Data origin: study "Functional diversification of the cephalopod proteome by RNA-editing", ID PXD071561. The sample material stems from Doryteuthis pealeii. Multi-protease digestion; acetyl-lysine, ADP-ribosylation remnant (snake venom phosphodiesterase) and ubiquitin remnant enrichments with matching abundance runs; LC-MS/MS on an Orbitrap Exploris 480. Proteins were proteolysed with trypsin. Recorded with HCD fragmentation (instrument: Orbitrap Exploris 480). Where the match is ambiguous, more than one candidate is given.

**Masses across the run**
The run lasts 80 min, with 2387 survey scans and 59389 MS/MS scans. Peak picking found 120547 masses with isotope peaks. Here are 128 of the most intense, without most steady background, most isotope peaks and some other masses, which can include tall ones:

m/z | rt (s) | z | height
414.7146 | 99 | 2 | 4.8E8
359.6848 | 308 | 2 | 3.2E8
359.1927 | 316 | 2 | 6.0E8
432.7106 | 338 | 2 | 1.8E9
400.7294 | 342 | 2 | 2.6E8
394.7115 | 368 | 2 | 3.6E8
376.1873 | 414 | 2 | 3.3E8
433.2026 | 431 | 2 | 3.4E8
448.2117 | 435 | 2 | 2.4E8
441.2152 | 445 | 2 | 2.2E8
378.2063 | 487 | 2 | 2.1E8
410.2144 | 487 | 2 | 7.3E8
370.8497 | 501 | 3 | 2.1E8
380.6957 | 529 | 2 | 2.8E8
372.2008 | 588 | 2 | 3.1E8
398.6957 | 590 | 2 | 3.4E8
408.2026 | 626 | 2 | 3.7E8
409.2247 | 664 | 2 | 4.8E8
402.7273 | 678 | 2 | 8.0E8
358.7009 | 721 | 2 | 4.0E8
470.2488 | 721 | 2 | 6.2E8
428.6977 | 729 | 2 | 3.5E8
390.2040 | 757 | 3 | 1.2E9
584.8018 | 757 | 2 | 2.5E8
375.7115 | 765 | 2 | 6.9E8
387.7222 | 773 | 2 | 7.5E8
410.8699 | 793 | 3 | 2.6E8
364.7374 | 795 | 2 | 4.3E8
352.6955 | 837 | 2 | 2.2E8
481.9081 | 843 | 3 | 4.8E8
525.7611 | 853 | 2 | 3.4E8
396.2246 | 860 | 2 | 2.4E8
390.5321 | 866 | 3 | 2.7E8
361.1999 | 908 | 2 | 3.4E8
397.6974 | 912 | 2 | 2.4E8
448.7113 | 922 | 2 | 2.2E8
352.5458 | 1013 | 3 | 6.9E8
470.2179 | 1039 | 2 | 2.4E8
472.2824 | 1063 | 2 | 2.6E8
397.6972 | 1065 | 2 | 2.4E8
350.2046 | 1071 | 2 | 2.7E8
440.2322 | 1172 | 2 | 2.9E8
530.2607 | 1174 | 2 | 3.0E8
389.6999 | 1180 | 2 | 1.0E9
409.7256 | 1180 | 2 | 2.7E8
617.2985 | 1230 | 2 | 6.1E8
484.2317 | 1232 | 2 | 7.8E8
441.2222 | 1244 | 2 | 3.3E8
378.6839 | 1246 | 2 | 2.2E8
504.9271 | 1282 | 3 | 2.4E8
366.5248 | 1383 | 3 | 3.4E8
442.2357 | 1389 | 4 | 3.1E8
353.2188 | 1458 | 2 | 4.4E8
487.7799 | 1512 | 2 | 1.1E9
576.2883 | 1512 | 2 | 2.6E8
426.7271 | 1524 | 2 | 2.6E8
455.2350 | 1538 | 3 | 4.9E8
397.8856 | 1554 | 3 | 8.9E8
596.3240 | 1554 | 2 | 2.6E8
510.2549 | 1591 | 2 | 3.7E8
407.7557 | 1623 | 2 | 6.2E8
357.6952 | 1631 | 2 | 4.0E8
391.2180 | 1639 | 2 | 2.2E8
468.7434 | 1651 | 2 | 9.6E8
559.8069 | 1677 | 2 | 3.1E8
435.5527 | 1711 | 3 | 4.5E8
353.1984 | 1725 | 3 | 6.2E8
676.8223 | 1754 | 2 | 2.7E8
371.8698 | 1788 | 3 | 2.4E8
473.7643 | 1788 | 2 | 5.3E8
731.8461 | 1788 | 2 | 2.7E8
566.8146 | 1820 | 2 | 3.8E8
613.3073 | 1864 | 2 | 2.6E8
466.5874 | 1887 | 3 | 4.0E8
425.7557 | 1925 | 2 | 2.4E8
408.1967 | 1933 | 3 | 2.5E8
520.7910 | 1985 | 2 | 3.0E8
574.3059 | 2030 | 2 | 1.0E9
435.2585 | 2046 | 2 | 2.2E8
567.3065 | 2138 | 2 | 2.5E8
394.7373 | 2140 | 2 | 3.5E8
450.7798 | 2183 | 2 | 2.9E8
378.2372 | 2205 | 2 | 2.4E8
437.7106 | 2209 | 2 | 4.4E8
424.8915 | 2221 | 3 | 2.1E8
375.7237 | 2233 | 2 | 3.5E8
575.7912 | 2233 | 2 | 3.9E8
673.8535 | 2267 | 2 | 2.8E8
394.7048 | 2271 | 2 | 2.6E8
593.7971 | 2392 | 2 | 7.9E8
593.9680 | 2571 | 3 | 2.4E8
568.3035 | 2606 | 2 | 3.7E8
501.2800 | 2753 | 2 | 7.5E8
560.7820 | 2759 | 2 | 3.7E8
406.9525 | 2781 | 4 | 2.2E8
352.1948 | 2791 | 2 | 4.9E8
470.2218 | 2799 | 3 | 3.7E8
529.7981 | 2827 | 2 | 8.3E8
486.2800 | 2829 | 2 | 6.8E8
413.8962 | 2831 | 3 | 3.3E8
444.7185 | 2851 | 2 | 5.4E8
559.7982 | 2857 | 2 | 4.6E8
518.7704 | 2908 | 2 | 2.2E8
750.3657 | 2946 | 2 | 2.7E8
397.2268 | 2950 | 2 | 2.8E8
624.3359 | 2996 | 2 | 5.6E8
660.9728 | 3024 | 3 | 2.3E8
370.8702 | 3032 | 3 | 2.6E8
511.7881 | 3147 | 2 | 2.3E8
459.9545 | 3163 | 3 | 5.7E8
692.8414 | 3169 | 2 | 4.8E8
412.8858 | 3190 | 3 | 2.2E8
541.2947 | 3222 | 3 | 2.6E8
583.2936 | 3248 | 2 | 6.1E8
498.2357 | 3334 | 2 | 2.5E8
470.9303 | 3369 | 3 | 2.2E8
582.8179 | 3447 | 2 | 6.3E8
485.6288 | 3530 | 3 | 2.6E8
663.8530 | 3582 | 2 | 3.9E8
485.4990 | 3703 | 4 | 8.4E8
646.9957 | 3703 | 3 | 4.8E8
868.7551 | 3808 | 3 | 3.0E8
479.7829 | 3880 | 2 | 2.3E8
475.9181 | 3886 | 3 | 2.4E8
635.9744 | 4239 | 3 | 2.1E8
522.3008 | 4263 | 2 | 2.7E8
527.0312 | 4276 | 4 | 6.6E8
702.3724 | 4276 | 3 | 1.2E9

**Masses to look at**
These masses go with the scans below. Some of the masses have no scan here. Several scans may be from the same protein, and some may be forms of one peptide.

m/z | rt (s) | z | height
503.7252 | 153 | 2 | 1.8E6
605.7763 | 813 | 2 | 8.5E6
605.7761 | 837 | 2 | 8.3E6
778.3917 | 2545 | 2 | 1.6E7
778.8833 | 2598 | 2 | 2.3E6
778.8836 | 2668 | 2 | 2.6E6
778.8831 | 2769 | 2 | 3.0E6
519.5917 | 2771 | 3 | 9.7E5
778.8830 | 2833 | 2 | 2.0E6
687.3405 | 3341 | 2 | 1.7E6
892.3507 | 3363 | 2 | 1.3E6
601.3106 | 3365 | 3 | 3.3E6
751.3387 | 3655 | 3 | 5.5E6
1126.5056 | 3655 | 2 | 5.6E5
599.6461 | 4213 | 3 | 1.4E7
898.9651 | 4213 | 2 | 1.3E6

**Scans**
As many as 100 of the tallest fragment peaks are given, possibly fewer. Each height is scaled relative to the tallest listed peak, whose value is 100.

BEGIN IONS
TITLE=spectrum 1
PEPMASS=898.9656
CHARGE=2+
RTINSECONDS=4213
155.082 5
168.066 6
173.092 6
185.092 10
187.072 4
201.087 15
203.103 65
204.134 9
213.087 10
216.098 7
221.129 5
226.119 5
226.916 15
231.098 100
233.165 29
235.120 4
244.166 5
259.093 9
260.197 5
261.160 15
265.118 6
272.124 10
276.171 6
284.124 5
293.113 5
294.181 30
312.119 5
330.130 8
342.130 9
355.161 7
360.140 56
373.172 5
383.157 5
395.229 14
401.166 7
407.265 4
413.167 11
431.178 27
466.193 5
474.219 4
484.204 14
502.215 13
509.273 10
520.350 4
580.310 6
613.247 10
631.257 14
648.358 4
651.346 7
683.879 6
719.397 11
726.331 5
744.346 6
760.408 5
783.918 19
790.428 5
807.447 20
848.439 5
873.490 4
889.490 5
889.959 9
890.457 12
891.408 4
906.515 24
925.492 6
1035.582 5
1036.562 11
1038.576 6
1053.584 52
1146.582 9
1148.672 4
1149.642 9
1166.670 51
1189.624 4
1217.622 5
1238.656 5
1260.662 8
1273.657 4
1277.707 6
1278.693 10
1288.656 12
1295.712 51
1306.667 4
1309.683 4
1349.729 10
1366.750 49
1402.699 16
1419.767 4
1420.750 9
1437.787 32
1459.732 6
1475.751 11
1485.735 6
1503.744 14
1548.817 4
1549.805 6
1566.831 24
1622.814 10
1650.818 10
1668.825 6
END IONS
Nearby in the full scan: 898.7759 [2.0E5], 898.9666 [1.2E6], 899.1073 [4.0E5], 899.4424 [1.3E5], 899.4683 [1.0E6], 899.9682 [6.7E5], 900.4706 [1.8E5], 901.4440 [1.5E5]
Interpreted peaks: 173.092: int EA-CO; 201.087: int EA; 203.103: a2+; 213.087: b2-H2O+; 216.098: int NT; 231.098: b2+; 233.165: int LF-CO; 259.093: int EE; 261.160: int LF; 272.124: int EAA; 276.171: y2-H2O+; 294.181: y2+; 312.119: int EEA-H2O; 330.130: int EEA; 342.130: b3-H2O+; 360.140: b3+; 395.229: y3+; 401.166: int EEAA; 413.167: b4-H2O+; 431.178: b4+; 474.219: a5+; 484.204: b5-H2O+; 502.215: b5+; 509.273: y4+; 580.310: y5+; 613.247: b6-H2O+; 631.257: b6+; 648.358: y11++; 651.346: y6+; 683.879: y12++; 719.397: y13++; 726.331: b7-H2O+; 744.346: b7+; 783.918: y14++; 790.428: y7-NH3+; 807.447: y7+; 848.439: y15++; 889.490: y8-NH3+; 889.959: parent-H2O++; 890.457: parent-NH3++; 891.408: b8+; 906.515: y8+; 1035.582: y9-H2O+; 1036.562: y9-NH3+; 1053.584: y9+; 1146.582: b10+; 1149.642: y10-NH3+; 1166.670: y10+; 1189.624: a11+; 1217.622: b11+; 1260.662: a12+; 1277.707: y11-H2O+; 1278.693: y11-NH3+; 1288.656: b12+; 1295.712: y11+; 1349.729: y12-NH3+; 1366.750: y12+; 1402.699: b13+; 1419.767: y13-H2O+; 1420.750: y13-NH3+; 1437.787: y13+; 1475.751: a14+; 1485.735: b14-H2O+; 1503.744: b14+; 1548.817: y14-H2O+; 1549.805: y14-NH3+; 1566.831: y14+; 1622.814: a15+; 1650.818: b15+
ID: TEEAAELFVRAANTFK [0.99]
Protein: SNAP-type protein (Q25391, Doryteuthis pealeii)

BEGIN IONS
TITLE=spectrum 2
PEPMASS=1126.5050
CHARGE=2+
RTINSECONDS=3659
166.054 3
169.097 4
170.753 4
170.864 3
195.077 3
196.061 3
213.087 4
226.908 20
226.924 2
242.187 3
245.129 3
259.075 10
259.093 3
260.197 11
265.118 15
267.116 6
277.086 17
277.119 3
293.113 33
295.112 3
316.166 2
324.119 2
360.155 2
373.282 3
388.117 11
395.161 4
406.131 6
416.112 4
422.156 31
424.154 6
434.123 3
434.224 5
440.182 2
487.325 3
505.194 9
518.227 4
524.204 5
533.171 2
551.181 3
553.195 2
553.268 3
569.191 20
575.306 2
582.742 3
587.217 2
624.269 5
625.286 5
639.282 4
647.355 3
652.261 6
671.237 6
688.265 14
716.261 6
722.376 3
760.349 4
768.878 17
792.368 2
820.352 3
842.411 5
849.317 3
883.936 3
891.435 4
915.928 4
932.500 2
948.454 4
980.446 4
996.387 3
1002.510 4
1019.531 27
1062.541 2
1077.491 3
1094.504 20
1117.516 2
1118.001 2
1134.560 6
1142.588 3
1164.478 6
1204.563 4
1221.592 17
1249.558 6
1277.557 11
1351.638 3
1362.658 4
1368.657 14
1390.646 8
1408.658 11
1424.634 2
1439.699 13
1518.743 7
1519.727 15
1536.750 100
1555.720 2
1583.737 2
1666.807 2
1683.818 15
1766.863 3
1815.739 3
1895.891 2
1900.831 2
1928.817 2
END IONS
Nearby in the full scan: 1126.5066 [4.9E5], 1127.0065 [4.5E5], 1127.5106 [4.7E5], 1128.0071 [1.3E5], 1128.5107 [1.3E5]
Interpreted peaks: 169.097: int PA; 242.187: y2-H2O+; 245.129: int FP; 259.075: int EM[+15.9949]-H2O; 259.093: int EE; 260.197: y2+; 265.118: a2+; 267.116: int M[+15.9949]F-CO; 277.086: int EM[+15.9949]; 293.113: b2+; 295.112: int M[+15.9949]F; 316.166: int FPA; 373.282: y3+; 388.117: int EEM[+15.9949]-H2O; 406.131: int EEM[+15.9949]; 422.156: b3+; 424.154: int EM[+15.9949]F; 487.325: y4+; 505.194: b4-CH4SO+; 518.227: int PAFSD; 551.181: b4-H2O+; 553.195: int EEM[+15.9949]F; 569.191: b4+; 647.355: y5+; 652.261: b5-CH4SO+; 688.265: a5+; 716.261: b5+; 768.878: y13++; 820.352: b7-CH4SO+; 842.411: y14++; 883.936: y15-CH4SO++; 915.928: y15++; 932.500: y7+; 948.454: y16-CH4SO++; 980.446: y16++; 1002.510: y8-NH3+; 1019.531: y8+; 1094.504: parent-CH4SO++; 1118.001: parent-NH3++; 1134.560: y9+; 1204.563: y10-NH3+; 1221.592: y10+; 1351.638: y11-NH3+; 1368.657: y11+; 1439.699: y12+; 1518.743: y13-H2O+; 1519.727: y13-NH3+; 1536.750: y13+; 1683.818: y14+; 1766.863: y15-CH4SO+; 1815.739: b15-CH4SO+; 1895.891: y16-CH4SO+; 1928.817: b16-CH4SO+
ID: YEEM[+15.9949]FPAFSDSREC[+57.0215]NLLK [0.99]
Protein: SNAP-type protein (Q25391, Doryteuthis pealeii)

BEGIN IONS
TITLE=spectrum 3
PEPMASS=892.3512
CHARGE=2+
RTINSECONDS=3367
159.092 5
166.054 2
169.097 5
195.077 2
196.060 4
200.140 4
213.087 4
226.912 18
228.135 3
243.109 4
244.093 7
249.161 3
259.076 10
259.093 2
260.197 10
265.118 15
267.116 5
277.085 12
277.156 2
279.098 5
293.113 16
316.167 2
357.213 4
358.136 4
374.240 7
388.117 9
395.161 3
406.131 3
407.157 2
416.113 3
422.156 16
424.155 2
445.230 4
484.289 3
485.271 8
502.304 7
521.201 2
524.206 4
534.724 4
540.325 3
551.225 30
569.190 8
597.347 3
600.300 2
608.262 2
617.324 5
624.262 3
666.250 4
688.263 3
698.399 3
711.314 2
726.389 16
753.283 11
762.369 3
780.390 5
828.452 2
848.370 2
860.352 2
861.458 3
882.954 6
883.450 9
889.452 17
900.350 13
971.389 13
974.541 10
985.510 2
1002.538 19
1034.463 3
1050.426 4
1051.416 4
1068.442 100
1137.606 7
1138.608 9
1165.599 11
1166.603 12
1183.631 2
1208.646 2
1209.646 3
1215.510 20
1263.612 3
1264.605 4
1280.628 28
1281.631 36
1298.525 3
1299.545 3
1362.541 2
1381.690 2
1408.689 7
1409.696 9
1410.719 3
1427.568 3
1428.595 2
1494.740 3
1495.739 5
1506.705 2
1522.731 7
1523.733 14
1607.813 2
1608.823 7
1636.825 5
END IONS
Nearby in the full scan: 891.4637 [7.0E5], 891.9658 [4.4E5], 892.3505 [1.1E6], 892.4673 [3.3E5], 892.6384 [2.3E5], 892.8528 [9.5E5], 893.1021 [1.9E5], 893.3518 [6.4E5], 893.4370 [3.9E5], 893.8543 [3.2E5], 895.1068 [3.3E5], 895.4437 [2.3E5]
Compared with scan 2, this peptide measures about 468.31 Da lighter. Recurring here: scan 2's b2+, b3+ and b4+. Moved by the same mass: that scan's y8+ to 551.225 (y4+ here), y9+ to 666.250 (y5+ here), y10+ to 753.283 (y6+ here), y11+ to 900.350 (y7+ here), y12+ to 971.389 (y8+ here).
Interpreted peaks: 265.118: a2+; 293.113: b2+; 316.167: int FPA; 388.117: int EEM[+15.9949]-H2O; 406.131: int EEM[+15.9949]; 422.156: b3+; 424.155: int EM[+15.9949]F; 534.724: y9++; 551.225: y4+; 569.190: b4+; 608.262: y10++; 666.250: y5+; 753.283: y6+; 860.352: parent-CH4SO++; 900.350: y7+; 971.389: y8+; 1050.426: y9-H2O+; 1051.416: y9-NH3+; 1068.442: y9+; 1215.510: y10+; 1362.541: y11+
ID: YEEM[+15.9949]FPAFSDSREC[+57.0215] [0.99]
Protein: SNAP-type protein (Q25391, Doryteuthis pealeii)

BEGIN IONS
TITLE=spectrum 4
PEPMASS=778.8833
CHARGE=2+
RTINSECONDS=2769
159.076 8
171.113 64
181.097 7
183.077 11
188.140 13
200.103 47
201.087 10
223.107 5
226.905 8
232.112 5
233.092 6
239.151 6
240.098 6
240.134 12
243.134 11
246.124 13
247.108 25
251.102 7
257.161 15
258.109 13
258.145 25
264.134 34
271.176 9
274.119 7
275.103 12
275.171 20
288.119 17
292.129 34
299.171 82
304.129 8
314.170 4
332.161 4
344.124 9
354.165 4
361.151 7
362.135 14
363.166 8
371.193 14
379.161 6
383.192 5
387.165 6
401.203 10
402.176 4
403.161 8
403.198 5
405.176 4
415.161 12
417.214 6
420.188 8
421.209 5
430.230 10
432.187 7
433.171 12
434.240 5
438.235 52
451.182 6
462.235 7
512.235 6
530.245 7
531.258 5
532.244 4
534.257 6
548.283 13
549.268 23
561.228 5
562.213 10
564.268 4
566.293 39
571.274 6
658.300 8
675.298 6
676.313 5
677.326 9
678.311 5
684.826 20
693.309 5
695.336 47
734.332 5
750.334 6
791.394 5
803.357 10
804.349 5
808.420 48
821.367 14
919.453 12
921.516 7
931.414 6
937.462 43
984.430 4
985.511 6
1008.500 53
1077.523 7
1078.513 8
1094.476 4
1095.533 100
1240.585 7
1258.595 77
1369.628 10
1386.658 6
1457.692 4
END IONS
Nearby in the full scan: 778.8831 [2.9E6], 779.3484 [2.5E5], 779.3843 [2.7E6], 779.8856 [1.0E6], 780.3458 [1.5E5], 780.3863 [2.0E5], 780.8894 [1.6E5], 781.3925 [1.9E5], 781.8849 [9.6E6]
Interpreted peaks: 159.076: int SA; 171.113: b2+; 200.103: int AQ; 201.087: int AQ[+0.9840]; 223.107: int YS-CO; 233.092: int YS-H2O; 240.098: int EQ-H2O; 243.134: int Q[+0.9840]L; 251.102: int YS; 257.161: y2-H2O+; 258.109: int EQ; 258.145: y2-NH3+; 264.134: int QY-CO; 271.176: a3+; 275.171: y2+; 288.119: int SAQ[+0.9840]; 292.129: int QY; 299.171: b3+; 314.170: int AQ[+0.9840]L; 361.151: int QYS-H2O; 363.166: int AQY; 371.193: int LEQ; 379.161: int QYS; 401.203: int SAQ[+0.9840]L; 420.188: int QYQ; 421.209: y3-NH3+; 434.240: a4+; 438.235: y3+; 451.182: int YSAQ[+0.9840]; 462.235: b4+; 531.258: b5-H2O+; 532.244: b5-NH3+; 534.257: int LEQY; 548.283: y4-H2O+; 549.268: b5+; 566.293: y4+; 677.326: y5-H2O+; 678.311: y5-NH3+; 684.826: y11-H2O++; 695.336: y5+; 791.394: y6-NH3+; 808.420: y6+; 919.453: y7-H2O+; 937.462: y7+; 1008.500: y8+; 1077.523: y9-H2O+; 1078.513: y9-NH3+; 1095.533: y9+; 1240.585: y10-H2O+; 1258.595: y10+; 1369.628: y11-NH3+; 1386.658: y11+; 1457.692: y12+
ID: VAQYSAQ[+0.9840]LEQYQK [0.99]
Protein: SNAP-type protein (Q25391, Doryteuthis pealeii)

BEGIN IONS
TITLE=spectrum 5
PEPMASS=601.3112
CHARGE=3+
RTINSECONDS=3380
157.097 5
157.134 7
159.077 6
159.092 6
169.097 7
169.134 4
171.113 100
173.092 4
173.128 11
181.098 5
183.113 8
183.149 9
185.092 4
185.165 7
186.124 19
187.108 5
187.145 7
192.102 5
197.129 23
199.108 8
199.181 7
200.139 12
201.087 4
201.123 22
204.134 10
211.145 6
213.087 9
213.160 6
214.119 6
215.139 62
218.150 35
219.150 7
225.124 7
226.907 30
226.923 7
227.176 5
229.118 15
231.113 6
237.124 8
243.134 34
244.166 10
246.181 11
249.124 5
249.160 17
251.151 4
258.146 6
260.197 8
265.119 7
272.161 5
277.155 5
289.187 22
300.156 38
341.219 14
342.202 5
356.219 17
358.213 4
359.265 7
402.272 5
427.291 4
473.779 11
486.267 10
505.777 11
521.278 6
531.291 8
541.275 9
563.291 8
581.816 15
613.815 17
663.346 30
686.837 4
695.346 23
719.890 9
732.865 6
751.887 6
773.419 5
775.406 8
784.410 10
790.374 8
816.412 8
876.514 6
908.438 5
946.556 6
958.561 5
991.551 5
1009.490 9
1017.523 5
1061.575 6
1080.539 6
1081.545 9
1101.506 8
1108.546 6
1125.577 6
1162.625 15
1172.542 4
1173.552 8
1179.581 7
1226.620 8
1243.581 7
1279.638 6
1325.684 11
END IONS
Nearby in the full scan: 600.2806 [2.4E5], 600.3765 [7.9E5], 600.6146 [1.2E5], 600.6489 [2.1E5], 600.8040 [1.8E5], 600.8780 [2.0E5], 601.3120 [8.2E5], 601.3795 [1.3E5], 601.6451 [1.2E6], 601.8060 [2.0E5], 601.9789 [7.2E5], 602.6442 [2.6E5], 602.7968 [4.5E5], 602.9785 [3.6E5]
Interpreted peaks: 171.113: b2+; 200.139: y2-H2O+; 201.123: y2-NH3+; 218.150: y2+; 272.161: a3+; 289.187: y3+; 300.156: b3+; 342.202: int VEI; 402.272: y4+; 473.779: y9-CH4SO++; 505.777: y9++; 531.291: y10-CH4SO++; 563.291: y10++; 581.816: y11-CH4SO++; 613.815: y11++; 663.346: y12-CH4SO++; 686.837: y12-NH3++; 695.346: y12++; 719.890: y13-CH4SO++; 751.887: y13++; 784.410: y14-CH4SO++; 816.412: y14++; 1061.575: y10-CH4SO+; 1108.546: y10-NH3+; 1125.577: y10+; 1162.625: y11-CH4SO+; 1226.620: y11+; 1325.684: y12-CH4SO+
ID: AVEIYTDM[+15.9949]GRFTIAAK [0.99]
Protein: SNAP-type protein (Q25391, Doryteuthis pealeii)

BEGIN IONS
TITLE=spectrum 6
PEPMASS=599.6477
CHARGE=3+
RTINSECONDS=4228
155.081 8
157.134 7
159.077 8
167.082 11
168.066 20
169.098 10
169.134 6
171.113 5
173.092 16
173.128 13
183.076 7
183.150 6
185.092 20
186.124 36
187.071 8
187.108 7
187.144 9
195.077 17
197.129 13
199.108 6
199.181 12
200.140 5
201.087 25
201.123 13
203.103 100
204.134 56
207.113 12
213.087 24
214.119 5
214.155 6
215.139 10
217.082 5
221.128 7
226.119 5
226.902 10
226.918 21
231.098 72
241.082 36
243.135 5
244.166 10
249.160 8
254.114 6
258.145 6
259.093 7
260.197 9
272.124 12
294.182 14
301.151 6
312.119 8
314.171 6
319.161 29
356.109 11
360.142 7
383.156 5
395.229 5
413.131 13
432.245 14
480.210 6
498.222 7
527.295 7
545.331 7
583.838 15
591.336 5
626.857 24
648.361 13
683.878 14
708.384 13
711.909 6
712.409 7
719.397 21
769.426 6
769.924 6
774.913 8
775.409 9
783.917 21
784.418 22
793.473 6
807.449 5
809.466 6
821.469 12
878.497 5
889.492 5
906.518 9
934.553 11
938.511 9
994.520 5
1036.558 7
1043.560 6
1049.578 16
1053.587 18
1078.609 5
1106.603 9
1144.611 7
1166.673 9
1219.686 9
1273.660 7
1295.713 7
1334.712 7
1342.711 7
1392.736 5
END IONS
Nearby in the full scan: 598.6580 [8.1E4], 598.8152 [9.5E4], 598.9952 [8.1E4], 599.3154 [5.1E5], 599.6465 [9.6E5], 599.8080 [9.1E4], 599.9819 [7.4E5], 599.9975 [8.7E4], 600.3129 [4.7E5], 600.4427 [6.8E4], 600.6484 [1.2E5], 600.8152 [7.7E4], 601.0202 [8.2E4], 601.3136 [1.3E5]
The same neutral mass as scan 1, in a different charge state and at about the same time. Shared peaks include scan 1's y8+, y9+, y10+, y11+, y11++, y12++, y13++ and y14++.
Interpreted peaks: 203.103: a2+; 213.087: b2-H2O+; 231.098: b2+; 254.114: int EAA-H2O; 272.124: int EAA; 294.182: y2+; 314.171: int AEL; 360.142: b3+; 395.229: y3+; 527.295: y9++; 583.838: y10++; 648.361: y11++; 683.878: y12++; 719.397: y13++; 774.913: y14-H2O++; 775.409: y14-NH3++; 783.917: y14++; 784.418: y14++ M+1; 807.449: y7+; 889.492: y8-NH3+; 906.518: y8+; 1036.558: y9-NH3+; 1053.587: y9+; 1166.673: y10+; 1295.713: y11+
ID: TEEAAELFVRAANTFK [0.99]
Protein: SNAP-type protein (Q25391, Doryteuthis pealeii)

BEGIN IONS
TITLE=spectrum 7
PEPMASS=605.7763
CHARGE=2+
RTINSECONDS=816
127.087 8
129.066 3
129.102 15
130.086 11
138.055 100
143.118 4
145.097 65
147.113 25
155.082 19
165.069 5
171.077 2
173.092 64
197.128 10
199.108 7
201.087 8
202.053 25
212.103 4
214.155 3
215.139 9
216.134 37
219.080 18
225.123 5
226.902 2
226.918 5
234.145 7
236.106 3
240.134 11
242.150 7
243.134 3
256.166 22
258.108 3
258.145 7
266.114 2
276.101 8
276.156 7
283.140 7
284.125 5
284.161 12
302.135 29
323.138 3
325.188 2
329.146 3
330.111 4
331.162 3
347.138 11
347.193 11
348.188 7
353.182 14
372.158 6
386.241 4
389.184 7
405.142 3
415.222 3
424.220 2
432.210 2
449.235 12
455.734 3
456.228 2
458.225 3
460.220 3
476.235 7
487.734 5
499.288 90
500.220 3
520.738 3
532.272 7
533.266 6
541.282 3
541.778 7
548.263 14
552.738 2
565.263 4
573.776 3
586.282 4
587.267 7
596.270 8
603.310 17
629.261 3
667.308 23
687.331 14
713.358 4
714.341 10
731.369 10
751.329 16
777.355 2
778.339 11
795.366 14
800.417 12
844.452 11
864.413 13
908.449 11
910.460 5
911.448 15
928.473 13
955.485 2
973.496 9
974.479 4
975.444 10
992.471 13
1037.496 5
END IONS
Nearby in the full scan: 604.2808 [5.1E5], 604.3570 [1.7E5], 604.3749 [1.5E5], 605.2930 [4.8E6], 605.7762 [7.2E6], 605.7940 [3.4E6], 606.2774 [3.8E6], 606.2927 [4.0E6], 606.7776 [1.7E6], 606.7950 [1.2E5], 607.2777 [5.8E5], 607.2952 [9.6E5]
Interpreted peaks: 129.102: y1-H2O+; 130.086: y1-NH3+; 147.113: y1+; 155.082: b2-CH4SO+; 219.080: b2+; 258.145: y2-H2O+; 276.156: y2+; 283.140: b3-CH4SO+; 330.111: b3-NH3+; 347.138: b3+; 347.193: y3+; 458.225: y4-H2O+; 460.220: b4+; 476.235: y4+; 487.734: y8-H2O++; 573.776: parent-CH4SO++; 586.282: y5-H2O+; 587.267: y5-NH3+; 687.331: y6-CH4SO+; 751.329: y6+; 800.417: y7-CH4SO+; 864.413: y7+; 928.473: y8-CH4SO+; 975.444: y8-NH3+; 992.471: y8+
ID: AM[+15.9949]QLM[+15.9949]QEAEK [0.99]
Protein: SNAP-type protein (Q25391, Doryteuthis pealeii)

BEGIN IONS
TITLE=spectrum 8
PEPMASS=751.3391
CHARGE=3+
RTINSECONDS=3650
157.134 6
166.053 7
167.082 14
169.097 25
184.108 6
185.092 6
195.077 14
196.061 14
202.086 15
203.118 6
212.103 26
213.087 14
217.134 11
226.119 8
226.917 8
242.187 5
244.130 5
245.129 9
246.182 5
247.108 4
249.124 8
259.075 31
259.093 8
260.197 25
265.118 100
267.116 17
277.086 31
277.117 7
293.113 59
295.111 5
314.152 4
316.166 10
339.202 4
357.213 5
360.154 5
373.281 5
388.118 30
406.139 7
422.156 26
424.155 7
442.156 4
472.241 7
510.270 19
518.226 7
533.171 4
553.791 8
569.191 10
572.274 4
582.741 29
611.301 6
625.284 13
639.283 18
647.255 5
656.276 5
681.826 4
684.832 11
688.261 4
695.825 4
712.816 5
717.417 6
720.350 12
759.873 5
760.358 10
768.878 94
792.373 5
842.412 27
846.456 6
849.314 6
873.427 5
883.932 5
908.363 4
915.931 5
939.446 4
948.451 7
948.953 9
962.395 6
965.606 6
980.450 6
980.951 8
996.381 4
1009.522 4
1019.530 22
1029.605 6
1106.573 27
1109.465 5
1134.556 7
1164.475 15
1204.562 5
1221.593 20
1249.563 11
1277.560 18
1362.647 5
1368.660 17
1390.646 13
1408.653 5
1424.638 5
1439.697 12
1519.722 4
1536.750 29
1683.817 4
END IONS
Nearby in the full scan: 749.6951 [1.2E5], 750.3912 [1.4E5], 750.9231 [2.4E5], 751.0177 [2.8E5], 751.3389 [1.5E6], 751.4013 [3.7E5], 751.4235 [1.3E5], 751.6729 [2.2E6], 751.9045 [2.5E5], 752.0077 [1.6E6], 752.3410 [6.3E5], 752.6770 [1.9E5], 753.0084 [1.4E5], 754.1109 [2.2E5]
The same neutral mass as scan 2, at another charge and at about the same time. Recurring here: scan 2's y11+, y12+, y13+, y13++, y14+, y14++, y15++ and y16++.
Interpreted peaks: 169.097: int PA; 217.134: int FP-CO; 242.187: y2-H2O+; 245.129: int FP; 259.075: int EM[+15.9949]-H2O; 259.093: int EE; 260.197: y2+; 265.118: a2+; 267.116: int M[+15.9949]F-CO; 277.086: int EM[+15.9949]; 293.113: b2+; 295.111: int M[+15.9949]F; 316.166: int FPA; 373.281: y3+; 422.156: b3+; 424.155: int EM[+15.9949]F; 510.270: y8++; 518.226: int PAFSD; 569.191: b4+; 611.301: y10++; 684.832: y11++; 720.350: y12++; 759.873: y13-H2O++; 760.358: y13-NH3++; 768.878: y13++; 842.412: y14++; 883.932: y15-CH4SO++; 915.931: y15++; 948.451: y16-CH4SO++; 948.953: y16-CH4SO++ M+1; 980.450: y16++; 980.951: y16++ M+1; 1019.530: y8+; 1134.556: y9+; 1204.562: y10-NH3+; 1221.593: y10+; 1368.660: y11+; 1439.697: y12+; 1519.722: y13-NH3+; 1536.750: y13+; 1683.817: y14+
ID: YEEM[+15.9949]FPAFSDSREC[+57.0215]NLLK [0.99]
Protein: SNAP-type protein (Q25391, Doryteuthis pealeii)

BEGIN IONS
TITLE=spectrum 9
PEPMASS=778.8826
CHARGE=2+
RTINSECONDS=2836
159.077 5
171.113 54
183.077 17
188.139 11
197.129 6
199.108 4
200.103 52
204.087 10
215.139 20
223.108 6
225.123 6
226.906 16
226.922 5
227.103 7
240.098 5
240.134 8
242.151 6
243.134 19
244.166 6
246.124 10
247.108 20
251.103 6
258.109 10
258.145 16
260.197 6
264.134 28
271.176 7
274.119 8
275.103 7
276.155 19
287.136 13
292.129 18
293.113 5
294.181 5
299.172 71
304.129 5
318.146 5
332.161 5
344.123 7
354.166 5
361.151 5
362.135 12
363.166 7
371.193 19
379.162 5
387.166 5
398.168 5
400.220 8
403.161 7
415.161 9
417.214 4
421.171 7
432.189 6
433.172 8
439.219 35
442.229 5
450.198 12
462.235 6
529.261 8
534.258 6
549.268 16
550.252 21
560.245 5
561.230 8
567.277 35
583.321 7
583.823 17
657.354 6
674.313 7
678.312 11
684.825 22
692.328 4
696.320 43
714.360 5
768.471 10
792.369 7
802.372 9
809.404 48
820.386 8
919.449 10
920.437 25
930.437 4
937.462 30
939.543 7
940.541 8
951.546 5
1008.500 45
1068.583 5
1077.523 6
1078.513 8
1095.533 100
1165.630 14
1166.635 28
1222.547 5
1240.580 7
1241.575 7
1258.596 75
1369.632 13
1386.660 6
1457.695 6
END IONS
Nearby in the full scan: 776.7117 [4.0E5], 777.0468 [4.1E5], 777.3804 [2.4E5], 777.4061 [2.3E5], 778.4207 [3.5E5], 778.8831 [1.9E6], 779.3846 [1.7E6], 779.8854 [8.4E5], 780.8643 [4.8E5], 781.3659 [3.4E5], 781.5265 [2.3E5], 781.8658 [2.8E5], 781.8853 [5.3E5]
Same precursor as scan 4. A modification may sit on another residue here, which would move the fragments between the two sites. Recurring here: that scan's b4+, b5+, y7+, y8+, y9+, y10+, y11+ and y12+.
Interpreted peaks: 159.077: int SA; 171.113: b2+; 200.103: int AQ; 215.139: int LE-CO; 223.108: int YS-CO; 225.123: int LE-H2O; 240.098: int EQ-H2O; 242.151: int QL; 243.134: int LE; 251.103: int YS; 258.109: int EQ; 258.145: y2-H2O+; 264.134: int QY-CO; 271.176: a3+; 276.155: y2+; 287.136: int SAQ; 292.129: int QY; 293.113: int YQ[+0.9840]; 299.172: b3+; 361.151: int QYS-H2O; 363.166: int AQY; 371.193: int QLE; 379.162: int QYS; 400.220: int SAQL; 403.161: int EQY-H2O; 421.171: int EQY; 439.219: y3+; 442.229: int AQLE; 450.198: int AQYS; 462.235: b4+; 534.258: int LEQY; 549.268: b5+; 550.252: y4-NH3+; 567.277: y4+; 678.312: y5-H2O+; 684.825: y11-H2O++; 696.320: y5+; 809.404: y6+; 919.449: y7-H2O+; 920.437: y7-NH3+; 937.462: y7+; 1008.500: y8+; 1077.523: y9-H2O+; 1078.513: y9-NH3+; 1095.533: y9+; 1240.580: y10-H2O+; 1241.575: y10-NH3+; 1258.596: y10+; 1369.632: y11-NH3+; 1386.660: y11+; 1457.695: y12+
ID: VAQYSAQLEQYQ[+0.9840]K [0.99]
Protein: SNAP-type protein (Q25391, Doryteuthis pealeii)

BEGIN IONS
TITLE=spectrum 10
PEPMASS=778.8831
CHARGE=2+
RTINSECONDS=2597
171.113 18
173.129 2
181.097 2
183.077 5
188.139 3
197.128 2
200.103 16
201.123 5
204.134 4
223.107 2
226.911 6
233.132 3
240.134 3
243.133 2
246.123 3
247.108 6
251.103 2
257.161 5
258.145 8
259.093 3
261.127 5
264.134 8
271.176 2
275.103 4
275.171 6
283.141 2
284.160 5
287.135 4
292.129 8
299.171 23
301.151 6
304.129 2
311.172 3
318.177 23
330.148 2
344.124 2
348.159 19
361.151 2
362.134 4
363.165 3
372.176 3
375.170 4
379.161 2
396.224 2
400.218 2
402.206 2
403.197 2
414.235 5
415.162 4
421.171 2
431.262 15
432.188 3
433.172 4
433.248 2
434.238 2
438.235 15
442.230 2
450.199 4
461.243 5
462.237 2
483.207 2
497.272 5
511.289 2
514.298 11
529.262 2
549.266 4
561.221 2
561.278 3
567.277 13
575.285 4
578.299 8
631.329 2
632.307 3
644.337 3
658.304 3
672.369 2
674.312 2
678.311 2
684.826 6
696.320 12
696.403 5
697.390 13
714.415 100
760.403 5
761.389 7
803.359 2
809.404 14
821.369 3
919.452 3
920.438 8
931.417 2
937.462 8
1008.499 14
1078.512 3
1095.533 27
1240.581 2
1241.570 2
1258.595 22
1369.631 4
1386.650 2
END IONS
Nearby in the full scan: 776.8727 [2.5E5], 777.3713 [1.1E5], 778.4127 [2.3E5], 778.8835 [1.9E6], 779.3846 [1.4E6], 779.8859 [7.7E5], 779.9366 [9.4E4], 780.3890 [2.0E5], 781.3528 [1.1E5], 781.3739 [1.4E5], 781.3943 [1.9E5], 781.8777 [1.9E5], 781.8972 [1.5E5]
Same precursor as scan 4, but 3 min earlier. A modification may sit on another residue here, which would move the fragments between the two sites. Shared peaks include that scan's b5+, y2+, y3+, y7+, y8+, y9+, y10+ and y11+.
Interpreted peaks: 171.113: b2+; 257.161: y2-H2O+; 258.145: y2-NH3+; 271.176: a3+; 275.171: y2+; 287.135: int SAQ; 299.171: b3+; 361.151: int QYS-H2O; 363.165: int AQY; 372.176: int LEQ[+0.9840]; 379.161: int QYS; 400.218: int SAQL; 421.171: int Q[+0.9840]YQ; 434.238: a4+; 438.235: y3+; 442.230: int AQLE; 450.199: int AQYS; 462.237: b4+; 549.266: b5+; 567.277: y4+; 678.311: y5-H2O+; 684.826: y11-H2O++; 696.320: y5+; 809.404: y6+; 919.452: y7-H2O+; 920.438: y7-NH3+; 937.462: y7+; 1008.499: y8+; 1078.512: y9-NH3+; 1095.533: y9+; 1240.581: y10-H2O+; 1241.570: y10-NH3+; 1258.595: y10+; 1369.631: y11-NH3+; 1386.650: y11+
ID: VAQYSAQLEQ[+0.9840]YQK [0.99]
Protein: SNAP-type protein (Q25391, Doryteuthis pealeii)

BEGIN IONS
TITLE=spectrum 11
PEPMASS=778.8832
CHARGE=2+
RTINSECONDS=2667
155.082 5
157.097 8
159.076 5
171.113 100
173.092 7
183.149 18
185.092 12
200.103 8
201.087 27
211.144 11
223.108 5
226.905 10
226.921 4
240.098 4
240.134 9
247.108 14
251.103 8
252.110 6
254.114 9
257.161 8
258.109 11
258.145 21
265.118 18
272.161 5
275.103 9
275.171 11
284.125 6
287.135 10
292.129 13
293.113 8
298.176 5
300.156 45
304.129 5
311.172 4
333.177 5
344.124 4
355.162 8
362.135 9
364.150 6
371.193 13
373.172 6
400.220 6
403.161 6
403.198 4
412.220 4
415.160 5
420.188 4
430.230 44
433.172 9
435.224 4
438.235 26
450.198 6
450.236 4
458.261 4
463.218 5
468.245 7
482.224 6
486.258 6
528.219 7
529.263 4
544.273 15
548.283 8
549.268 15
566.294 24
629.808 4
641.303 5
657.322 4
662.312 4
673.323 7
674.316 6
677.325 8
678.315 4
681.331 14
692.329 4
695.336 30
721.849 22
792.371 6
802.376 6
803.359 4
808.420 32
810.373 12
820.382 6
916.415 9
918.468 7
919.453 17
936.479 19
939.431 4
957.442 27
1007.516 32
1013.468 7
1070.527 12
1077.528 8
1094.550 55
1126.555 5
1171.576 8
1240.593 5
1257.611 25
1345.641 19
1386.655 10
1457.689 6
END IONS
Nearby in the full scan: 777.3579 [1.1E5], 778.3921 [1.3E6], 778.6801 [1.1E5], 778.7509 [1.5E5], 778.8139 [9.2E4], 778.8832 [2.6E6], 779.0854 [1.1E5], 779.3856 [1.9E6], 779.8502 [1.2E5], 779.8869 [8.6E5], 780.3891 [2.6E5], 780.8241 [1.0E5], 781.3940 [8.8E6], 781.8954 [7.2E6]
The same precursor as scan 4, but 2 min earlier. A modification may sit on another residue here, which would move the fragments between the two sites. Shared peaks include that scan's b2+, y2+, y3+, y4+, y5+, y6+, y11+ and y12+.
Interpreted peaks: 159.076: int SA; 171.113: b2+; 173.092: int AQ[+0.9840]-CO; 200.103: int AQ; 201.087: int AQ[+0.9840]; 223.108: int YS-CO; 240.098: int EQ-H2O; 251.103: int YS; 257.161: y2-H2O+; 258.109: int EQ; 258.145: y2-NH3+; 265.118: int Q[+0.9840]Y-CO; 272.161: a3+; 275.171: y2+; 287.135: int SAQ; 292.129: int QY; 293.113: int Q[+0.9840]Y; 300.156: b3+; 364.150: int AQ[+0.9840]Y; 371.193: int QLE; 400.220: int SAQL; 420.188: int QYQ; 435.224: a4+; 438.235: y3+; 450.198: int YSAQ; 463.218: b4+; 548.283: y4-H2O+; 549.268: y4-NH3+; 566.294: y4+; 677.325: y5-H2O+; 678.315: y5-NH3+; 695.336: y5+; 808.420: y6+; 918.468: y7-H2O+; 919.453: y7-NH3+; 936.479: y7+; 1007.516: y8+; 1077.528: y9-NH3+; 1094.550: y9+; 1240.593: y10-NH3+; 1257.611: y10+; 1386.655: y11+; 1457.689: y12+
ID: VAQ[+0.9840]YSAQLEQYQK [0.99]
Protein: SNAP-type protein (Q25391, Doryteuthis pealeii)

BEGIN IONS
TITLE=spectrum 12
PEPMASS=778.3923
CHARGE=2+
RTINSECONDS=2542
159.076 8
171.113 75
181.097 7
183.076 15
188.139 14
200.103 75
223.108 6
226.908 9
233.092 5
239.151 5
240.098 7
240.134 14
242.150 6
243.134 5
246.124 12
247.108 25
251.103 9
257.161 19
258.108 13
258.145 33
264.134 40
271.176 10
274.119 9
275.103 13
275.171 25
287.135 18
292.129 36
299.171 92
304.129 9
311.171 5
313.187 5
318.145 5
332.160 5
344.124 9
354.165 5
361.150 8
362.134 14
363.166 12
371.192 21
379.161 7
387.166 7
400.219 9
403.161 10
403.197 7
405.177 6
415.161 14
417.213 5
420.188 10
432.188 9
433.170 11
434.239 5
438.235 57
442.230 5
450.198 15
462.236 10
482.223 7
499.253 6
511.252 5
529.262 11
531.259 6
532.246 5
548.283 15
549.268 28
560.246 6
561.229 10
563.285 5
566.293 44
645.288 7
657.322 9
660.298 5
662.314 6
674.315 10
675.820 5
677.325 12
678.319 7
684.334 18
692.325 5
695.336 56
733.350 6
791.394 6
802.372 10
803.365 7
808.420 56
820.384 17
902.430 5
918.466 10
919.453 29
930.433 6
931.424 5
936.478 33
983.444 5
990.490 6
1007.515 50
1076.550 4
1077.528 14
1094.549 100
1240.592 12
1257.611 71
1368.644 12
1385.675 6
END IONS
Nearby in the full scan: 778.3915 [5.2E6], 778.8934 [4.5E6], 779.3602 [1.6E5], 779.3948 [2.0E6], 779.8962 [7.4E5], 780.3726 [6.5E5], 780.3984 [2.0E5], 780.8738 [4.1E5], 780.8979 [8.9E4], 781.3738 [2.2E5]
Compared with scan 9, the neutral mass is about 0.98 Da lighter. Recurring here: that scan's b2+, b3+, b4+ and b5+. Shifted by that mass: that scan's y2+ to 275.171, y3+ to 438.235, y4+ to 566.293, y5+ to 695.336, y6+ to 808.420.
Interpreted peaks: 159.076: int SA; 171.113: b2+; 200.103: int AQ; 223.108: int YS-CO; 233.092: int YS-H2O; 240.098: int EQ-H2O; 242.150: int QL; 243.134: int LE; 251.103: int YS; 257.161: y2-H2O+; 258.108: int EQ; 258.145: y2-NH3+; 264.134: int QY-CO; 271.176: a3+; 275.171: y2+; 287.135: int SAQ; 292.129: int QY; 299.171: b3+; 313.187: int AQL; 361.150: int QYS-H2O; 363.166: int AQY; 371.192: int QLE; 379.161: int QYS; 400.219: int SAQL; 420.188: int QYQ; 434.239: a4+; 438.235: y3+; 442.230: int AQLE; 450.198: int AQYS; 462.236: b4+; 499.253: int QLEQ; 531.259: b5-H2O+; 532.246: b5-NH3+; 548.283: y4-H2O+; 549.268: b5+; 566.293: y4+; 677.325: y5-H2O+; 684.334: y11-H2O++; 695.336: y5+; 791.394: y6-NH3+; 808.420: y6+; 918.466: y7-H2O+; 919.453: y7-NH3+; 936.478: y7+; 990.490: b9+; 1007.515: y8+; 1077.528: y9-NH3+; 1094.549: y9+; 1240.592: y10-NH3+; 1257.611: y10+; 1368.644: y11-NH3+; 1385.675: y11+
ID: VAQYSAQLEQYQK [0.99]
Protein: SNAP-type protein (Q25391, Doryteuthis pealeii)

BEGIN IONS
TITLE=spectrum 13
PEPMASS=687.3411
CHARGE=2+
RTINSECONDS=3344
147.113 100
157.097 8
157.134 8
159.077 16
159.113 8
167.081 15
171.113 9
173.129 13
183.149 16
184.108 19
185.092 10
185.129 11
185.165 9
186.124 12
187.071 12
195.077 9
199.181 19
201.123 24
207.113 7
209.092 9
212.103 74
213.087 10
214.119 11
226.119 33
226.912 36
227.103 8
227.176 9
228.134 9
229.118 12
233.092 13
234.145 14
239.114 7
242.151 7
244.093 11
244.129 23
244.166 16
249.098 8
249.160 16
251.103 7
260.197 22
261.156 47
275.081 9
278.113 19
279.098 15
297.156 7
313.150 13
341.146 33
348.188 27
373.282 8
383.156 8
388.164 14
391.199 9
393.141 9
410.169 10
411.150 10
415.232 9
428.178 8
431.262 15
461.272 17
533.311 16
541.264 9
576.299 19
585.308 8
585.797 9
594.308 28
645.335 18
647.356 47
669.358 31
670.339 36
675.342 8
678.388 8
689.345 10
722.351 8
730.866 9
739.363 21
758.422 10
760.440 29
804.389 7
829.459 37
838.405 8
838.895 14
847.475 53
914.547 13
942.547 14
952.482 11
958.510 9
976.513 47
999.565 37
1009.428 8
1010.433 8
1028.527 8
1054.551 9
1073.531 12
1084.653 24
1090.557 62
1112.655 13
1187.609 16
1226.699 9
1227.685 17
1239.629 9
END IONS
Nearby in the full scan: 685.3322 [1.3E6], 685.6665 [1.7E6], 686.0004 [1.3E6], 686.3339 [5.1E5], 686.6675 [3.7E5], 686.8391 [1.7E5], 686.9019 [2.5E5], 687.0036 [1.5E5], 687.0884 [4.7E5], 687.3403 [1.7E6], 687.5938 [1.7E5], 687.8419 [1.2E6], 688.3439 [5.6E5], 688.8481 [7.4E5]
Interpreted peaks: 147.113: y1+; 159.077: a2+; 187.071: b2+; 260.197: y2+; 341.146: int PNE; 373.282: y3+; 388.164: int INC[+57.0215]; 415.232: y7-H2O++; 428.178: int PNES; 533.311: y4+; 541.264: int PNESI; 585.308: y10-H2O++; 585.797: y10-NH3++; 594.308: y10++; 647.356: y5+; 760.440: y6+; 829.459: y7-H2O+; 847.475: y7+; 958.510: y8-H2O+; 976.513: y8+; 1073.531: y9-NH3+; 1090.557: y9+; 1187.609: y10+
ID: ADPNESINC[+57.0215]LLK [0.99]
Protein: SNAP-type protein (Q25391, Doryteuthis pealeii)

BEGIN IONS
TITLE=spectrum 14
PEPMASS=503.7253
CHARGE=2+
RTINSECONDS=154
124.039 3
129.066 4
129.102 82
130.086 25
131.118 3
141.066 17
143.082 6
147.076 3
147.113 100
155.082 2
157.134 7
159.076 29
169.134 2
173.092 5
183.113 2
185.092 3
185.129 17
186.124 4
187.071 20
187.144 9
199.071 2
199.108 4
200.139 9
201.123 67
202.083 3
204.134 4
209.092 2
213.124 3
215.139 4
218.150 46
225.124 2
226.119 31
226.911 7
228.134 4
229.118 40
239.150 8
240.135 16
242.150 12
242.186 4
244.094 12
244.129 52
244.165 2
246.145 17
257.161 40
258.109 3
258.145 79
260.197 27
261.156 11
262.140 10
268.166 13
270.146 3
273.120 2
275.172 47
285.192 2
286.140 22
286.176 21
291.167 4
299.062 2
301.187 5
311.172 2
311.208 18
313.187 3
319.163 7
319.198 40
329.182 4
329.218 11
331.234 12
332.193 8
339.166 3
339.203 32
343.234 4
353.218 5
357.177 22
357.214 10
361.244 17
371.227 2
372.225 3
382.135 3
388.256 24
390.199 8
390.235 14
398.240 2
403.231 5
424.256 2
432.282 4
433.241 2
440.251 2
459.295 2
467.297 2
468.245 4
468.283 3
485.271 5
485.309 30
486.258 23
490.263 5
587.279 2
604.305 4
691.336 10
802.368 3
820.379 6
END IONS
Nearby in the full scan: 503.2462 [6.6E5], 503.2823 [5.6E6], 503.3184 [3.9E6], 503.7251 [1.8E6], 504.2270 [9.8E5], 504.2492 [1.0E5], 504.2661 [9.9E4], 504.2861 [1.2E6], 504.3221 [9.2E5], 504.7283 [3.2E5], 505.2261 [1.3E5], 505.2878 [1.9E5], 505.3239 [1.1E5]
Interpreted peaks: 129.102: y1-H2O+; 130.086: y1-NH3+; 147.113: y1+; 159.076: a2+; 187.071: b2+; 244.129: y2-NH3+; 261.156: y2+; 273.120: int NSA; 332.193: y3+; 403.231: y4+; 490.263: y5+; 587.279: y6-NH3+; 604.305: y6+; 691.336: y7+; 802.368: y8-H2O+; 820.379: y8+
ID: GEESNSAANK [0.98]
Protein: SNAP-type protein (Q25391, Doryteuthis pealeii)

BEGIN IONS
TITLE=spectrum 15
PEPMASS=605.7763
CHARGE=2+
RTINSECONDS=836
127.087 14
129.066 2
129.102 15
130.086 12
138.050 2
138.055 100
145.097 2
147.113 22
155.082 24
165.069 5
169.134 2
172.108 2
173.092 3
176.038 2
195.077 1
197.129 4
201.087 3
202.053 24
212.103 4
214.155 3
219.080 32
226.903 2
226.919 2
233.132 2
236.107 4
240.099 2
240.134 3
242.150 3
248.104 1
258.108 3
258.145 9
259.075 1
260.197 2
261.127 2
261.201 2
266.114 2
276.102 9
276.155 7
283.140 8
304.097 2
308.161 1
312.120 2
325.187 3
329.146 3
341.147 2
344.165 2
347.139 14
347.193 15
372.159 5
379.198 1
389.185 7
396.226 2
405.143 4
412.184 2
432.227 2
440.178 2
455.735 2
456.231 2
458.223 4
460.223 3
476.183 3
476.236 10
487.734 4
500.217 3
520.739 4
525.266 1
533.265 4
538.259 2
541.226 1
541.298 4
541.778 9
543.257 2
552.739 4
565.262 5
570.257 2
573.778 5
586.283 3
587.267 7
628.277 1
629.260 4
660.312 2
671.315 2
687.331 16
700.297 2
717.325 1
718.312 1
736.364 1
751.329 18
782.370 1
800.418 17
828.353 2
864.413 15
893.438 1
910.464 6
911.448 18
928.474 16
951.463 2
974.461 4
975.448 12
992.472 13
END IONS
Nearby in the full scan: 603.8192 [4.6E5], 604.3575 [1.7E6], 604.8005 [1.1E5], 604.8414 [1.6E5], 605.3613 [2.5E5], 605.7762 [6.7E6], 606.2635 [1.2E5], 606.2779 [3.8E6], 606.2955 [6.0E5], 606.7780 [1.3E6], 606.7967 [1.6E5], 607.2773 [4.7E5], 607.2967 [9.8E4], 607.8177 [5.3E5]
Same precursor as scan 7 and at about the same time. The peaks in common include that scan's b4+, y1+, y2+, y3+, y4+, y6+, y7+ and y8+.
Interpreted peaks: 129.102: y1-H2O+; 130.086: y1-NH3+; 147.113: y1+; 155.082: b2-CH4SO+; 219.080: b2+; 258.145: y2-H2O+; 276.155: y2+; 283.140: b3-CH4SO+; 329.146: int QEA; 347.139: b3+; 347.193: y3+; 389.185: int M[+15.9949]QL; 396.226: b4-CH4SO+; 405.143: int M[+15.9949]QE; 432.227: a4+; 458.223: y4-H2O+; 460.223: b4+; 476.183: int M[+15.9949]QEA; 476.236: y4+; 487.734: y8-H2O++; 538.259: y9-CH4SO++; 543.257: b5-CH4SO+; 570.257: y9++; 573.778: parent-CH4SO++; 586.283: y5-H2O+; 587.267: y5-NH3+; 671.315: b6-CH4SO+; 687.331: y6-CH4SO+; 751.329: y6+; 800.418: y7-CH4SO+; 864.413: y7+; 928.474: y8-CH4SO+; 974.461: y8-H2O+; 975.448: y8-NH3+; 992.472: y8+
ID: AM[+15.9949]QLM[+15.9949]QEAEK [0.99]
Protein: SNAP-type protein (Q25391, Doryteuthis pealeii)

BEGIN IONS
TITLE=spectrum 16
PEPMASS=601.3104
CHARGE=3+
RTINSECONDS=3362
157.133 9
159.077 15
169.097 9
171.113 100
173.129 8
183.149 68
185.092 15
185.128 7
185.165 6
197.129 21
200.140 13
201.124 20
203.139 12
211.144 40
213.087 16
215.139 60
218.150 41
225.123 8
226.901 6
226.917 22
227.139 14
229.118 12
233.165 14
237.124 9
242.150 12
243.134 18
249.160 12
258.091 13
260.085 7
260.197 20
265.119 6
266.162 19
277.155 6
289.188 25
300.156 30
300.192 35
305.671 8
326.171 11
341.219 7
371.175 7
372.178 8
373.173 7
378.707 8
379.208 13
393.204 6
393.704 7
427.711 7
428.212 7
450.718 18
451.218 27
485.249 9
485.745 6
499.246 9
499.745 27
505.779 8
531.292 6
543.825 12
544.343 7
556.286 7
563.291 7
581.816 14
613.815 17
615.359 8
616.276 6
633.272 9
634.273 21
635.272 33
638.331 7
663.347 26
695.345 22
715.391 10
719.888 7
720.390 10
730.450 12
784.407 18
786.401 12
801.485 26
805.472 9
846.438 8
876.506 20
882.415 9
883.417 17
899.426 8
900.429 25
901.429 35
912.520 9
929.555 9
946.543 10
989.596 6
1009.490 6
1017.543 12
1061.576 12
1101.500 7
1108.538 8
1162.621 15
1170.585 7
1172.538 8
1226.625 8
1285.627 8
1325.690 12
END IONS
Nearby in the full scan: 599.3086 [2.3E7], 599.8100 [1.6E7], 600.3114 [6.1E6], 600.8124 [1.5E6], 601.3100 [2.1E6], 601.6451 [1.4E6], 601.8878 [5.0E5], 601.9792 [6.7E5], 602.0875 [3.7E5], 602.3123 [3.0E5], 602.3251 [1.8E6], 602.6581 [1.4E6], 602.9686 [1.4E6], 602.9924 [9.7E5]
The same precursor as scan 5 and at about the same time. Recurring here: that scan's b3+, y2+, y3+, y9++, y10++, y11+, y11++ and y12++.
Interpreted peaks: 171.113: b2+; 200.140: y2-H2O+; 201.124: y2-NH3+; 218.150: y2+; 289.188: y3+; 300.156: b3+; 505.779: y9++; 531.292: y10-CH4SO++; 563.291: y10++; 581.816: y11-CH4SO++; 613.815: y11++; 663.347: y12-CH4SO++; 695.345: y12++; 946.543: y9-CH4SO+; 1061.576: y10-CH4SO+; 1108.538: y10-NH3+; 1162.621: y11-CH4SO+; 1226.625: y11+; 1325.690: y12-CH4SO+
ID: AVEIYTDM[+15.9949]GRFTIAAK [0.99]
Protein: SNAP-type protein (Q25391, Doryteuthis pealeii)

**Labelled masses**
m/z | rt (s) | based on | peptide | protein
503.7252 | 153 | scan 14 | GEESNSAANK | SNAP-type protein (Q25391)
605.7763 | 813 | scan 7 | AM[+15.9949]QLM[+15.9949]QEAEK | SNAP-type protein (Q25391)
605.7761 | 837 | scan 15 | AM[+15.9949]QLM[+15.9949]QEAEK | SNAP-type protein (Q25391)
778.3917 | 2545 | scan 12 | VAQYSAQLEQYQK | SNAP-type protein (Q25391)
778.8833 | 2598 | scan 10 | VAQYSAQLEQ[+0.9840]YQK | SNAP-type protein (Q25391)
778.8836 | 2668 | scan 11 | VAQ[+0.9840]YSAQLEQYQK | SNAP-type protein (Q25391)
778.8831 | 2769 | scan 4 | VAQYSAQ[+0.9840]LEQYQK | SNAP-type protein (Q25391)
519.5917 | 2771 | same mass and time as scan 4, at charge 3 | VAQYSAQ[+0.9840]LEQYQK | SNAP-type protein (Q25391)
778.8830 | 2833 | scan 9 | VAQYSAQLEQYQ[+0.9840]K | SNAP-type protein (Q25391)
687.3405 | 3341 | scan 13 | ADPNESINC[+57.0215]LLK | SNAP-type protein (Q25391)
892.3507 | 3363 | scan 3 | YEEM[+15.9949]FPAFSDSREC[+57.0215] | SNAP-type protein (Q25391)
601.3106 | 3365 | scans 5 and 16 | AVEIYTDM[+15.9949]GRFTIAAK | SNAP-type protein (Q25391)
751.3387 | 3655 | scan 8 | YEEM[+15.9949]FPAFSDSREC[+57.0215]NLLK | SNAP-type protein (Q25391)
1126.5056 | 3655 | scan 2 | YEEM[+15.9949]FPAFSDSREC[+57.0215]NLLK | SNAP-type protein (Q25391)
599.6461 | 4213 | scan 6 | TEEAAELFVRAANTFK | SNAP-type protein (Q25391)
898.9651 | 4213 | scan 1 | TEEAAELFVRAANTFK | SNAP-type protein (Q25391)

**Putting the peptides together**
- Scans 1, 2, 3, 4, 5, 6, 7, 8, 9, 10, 11, 12, 13, 14, 15 and 16: 8 peptides of SNAP-type protein (Q25391, Doryteuthis pealeii). These scans cover residues 8-17, 36-51, 93-120, 152-161, 166-178 and 226-243 of its 294 residues.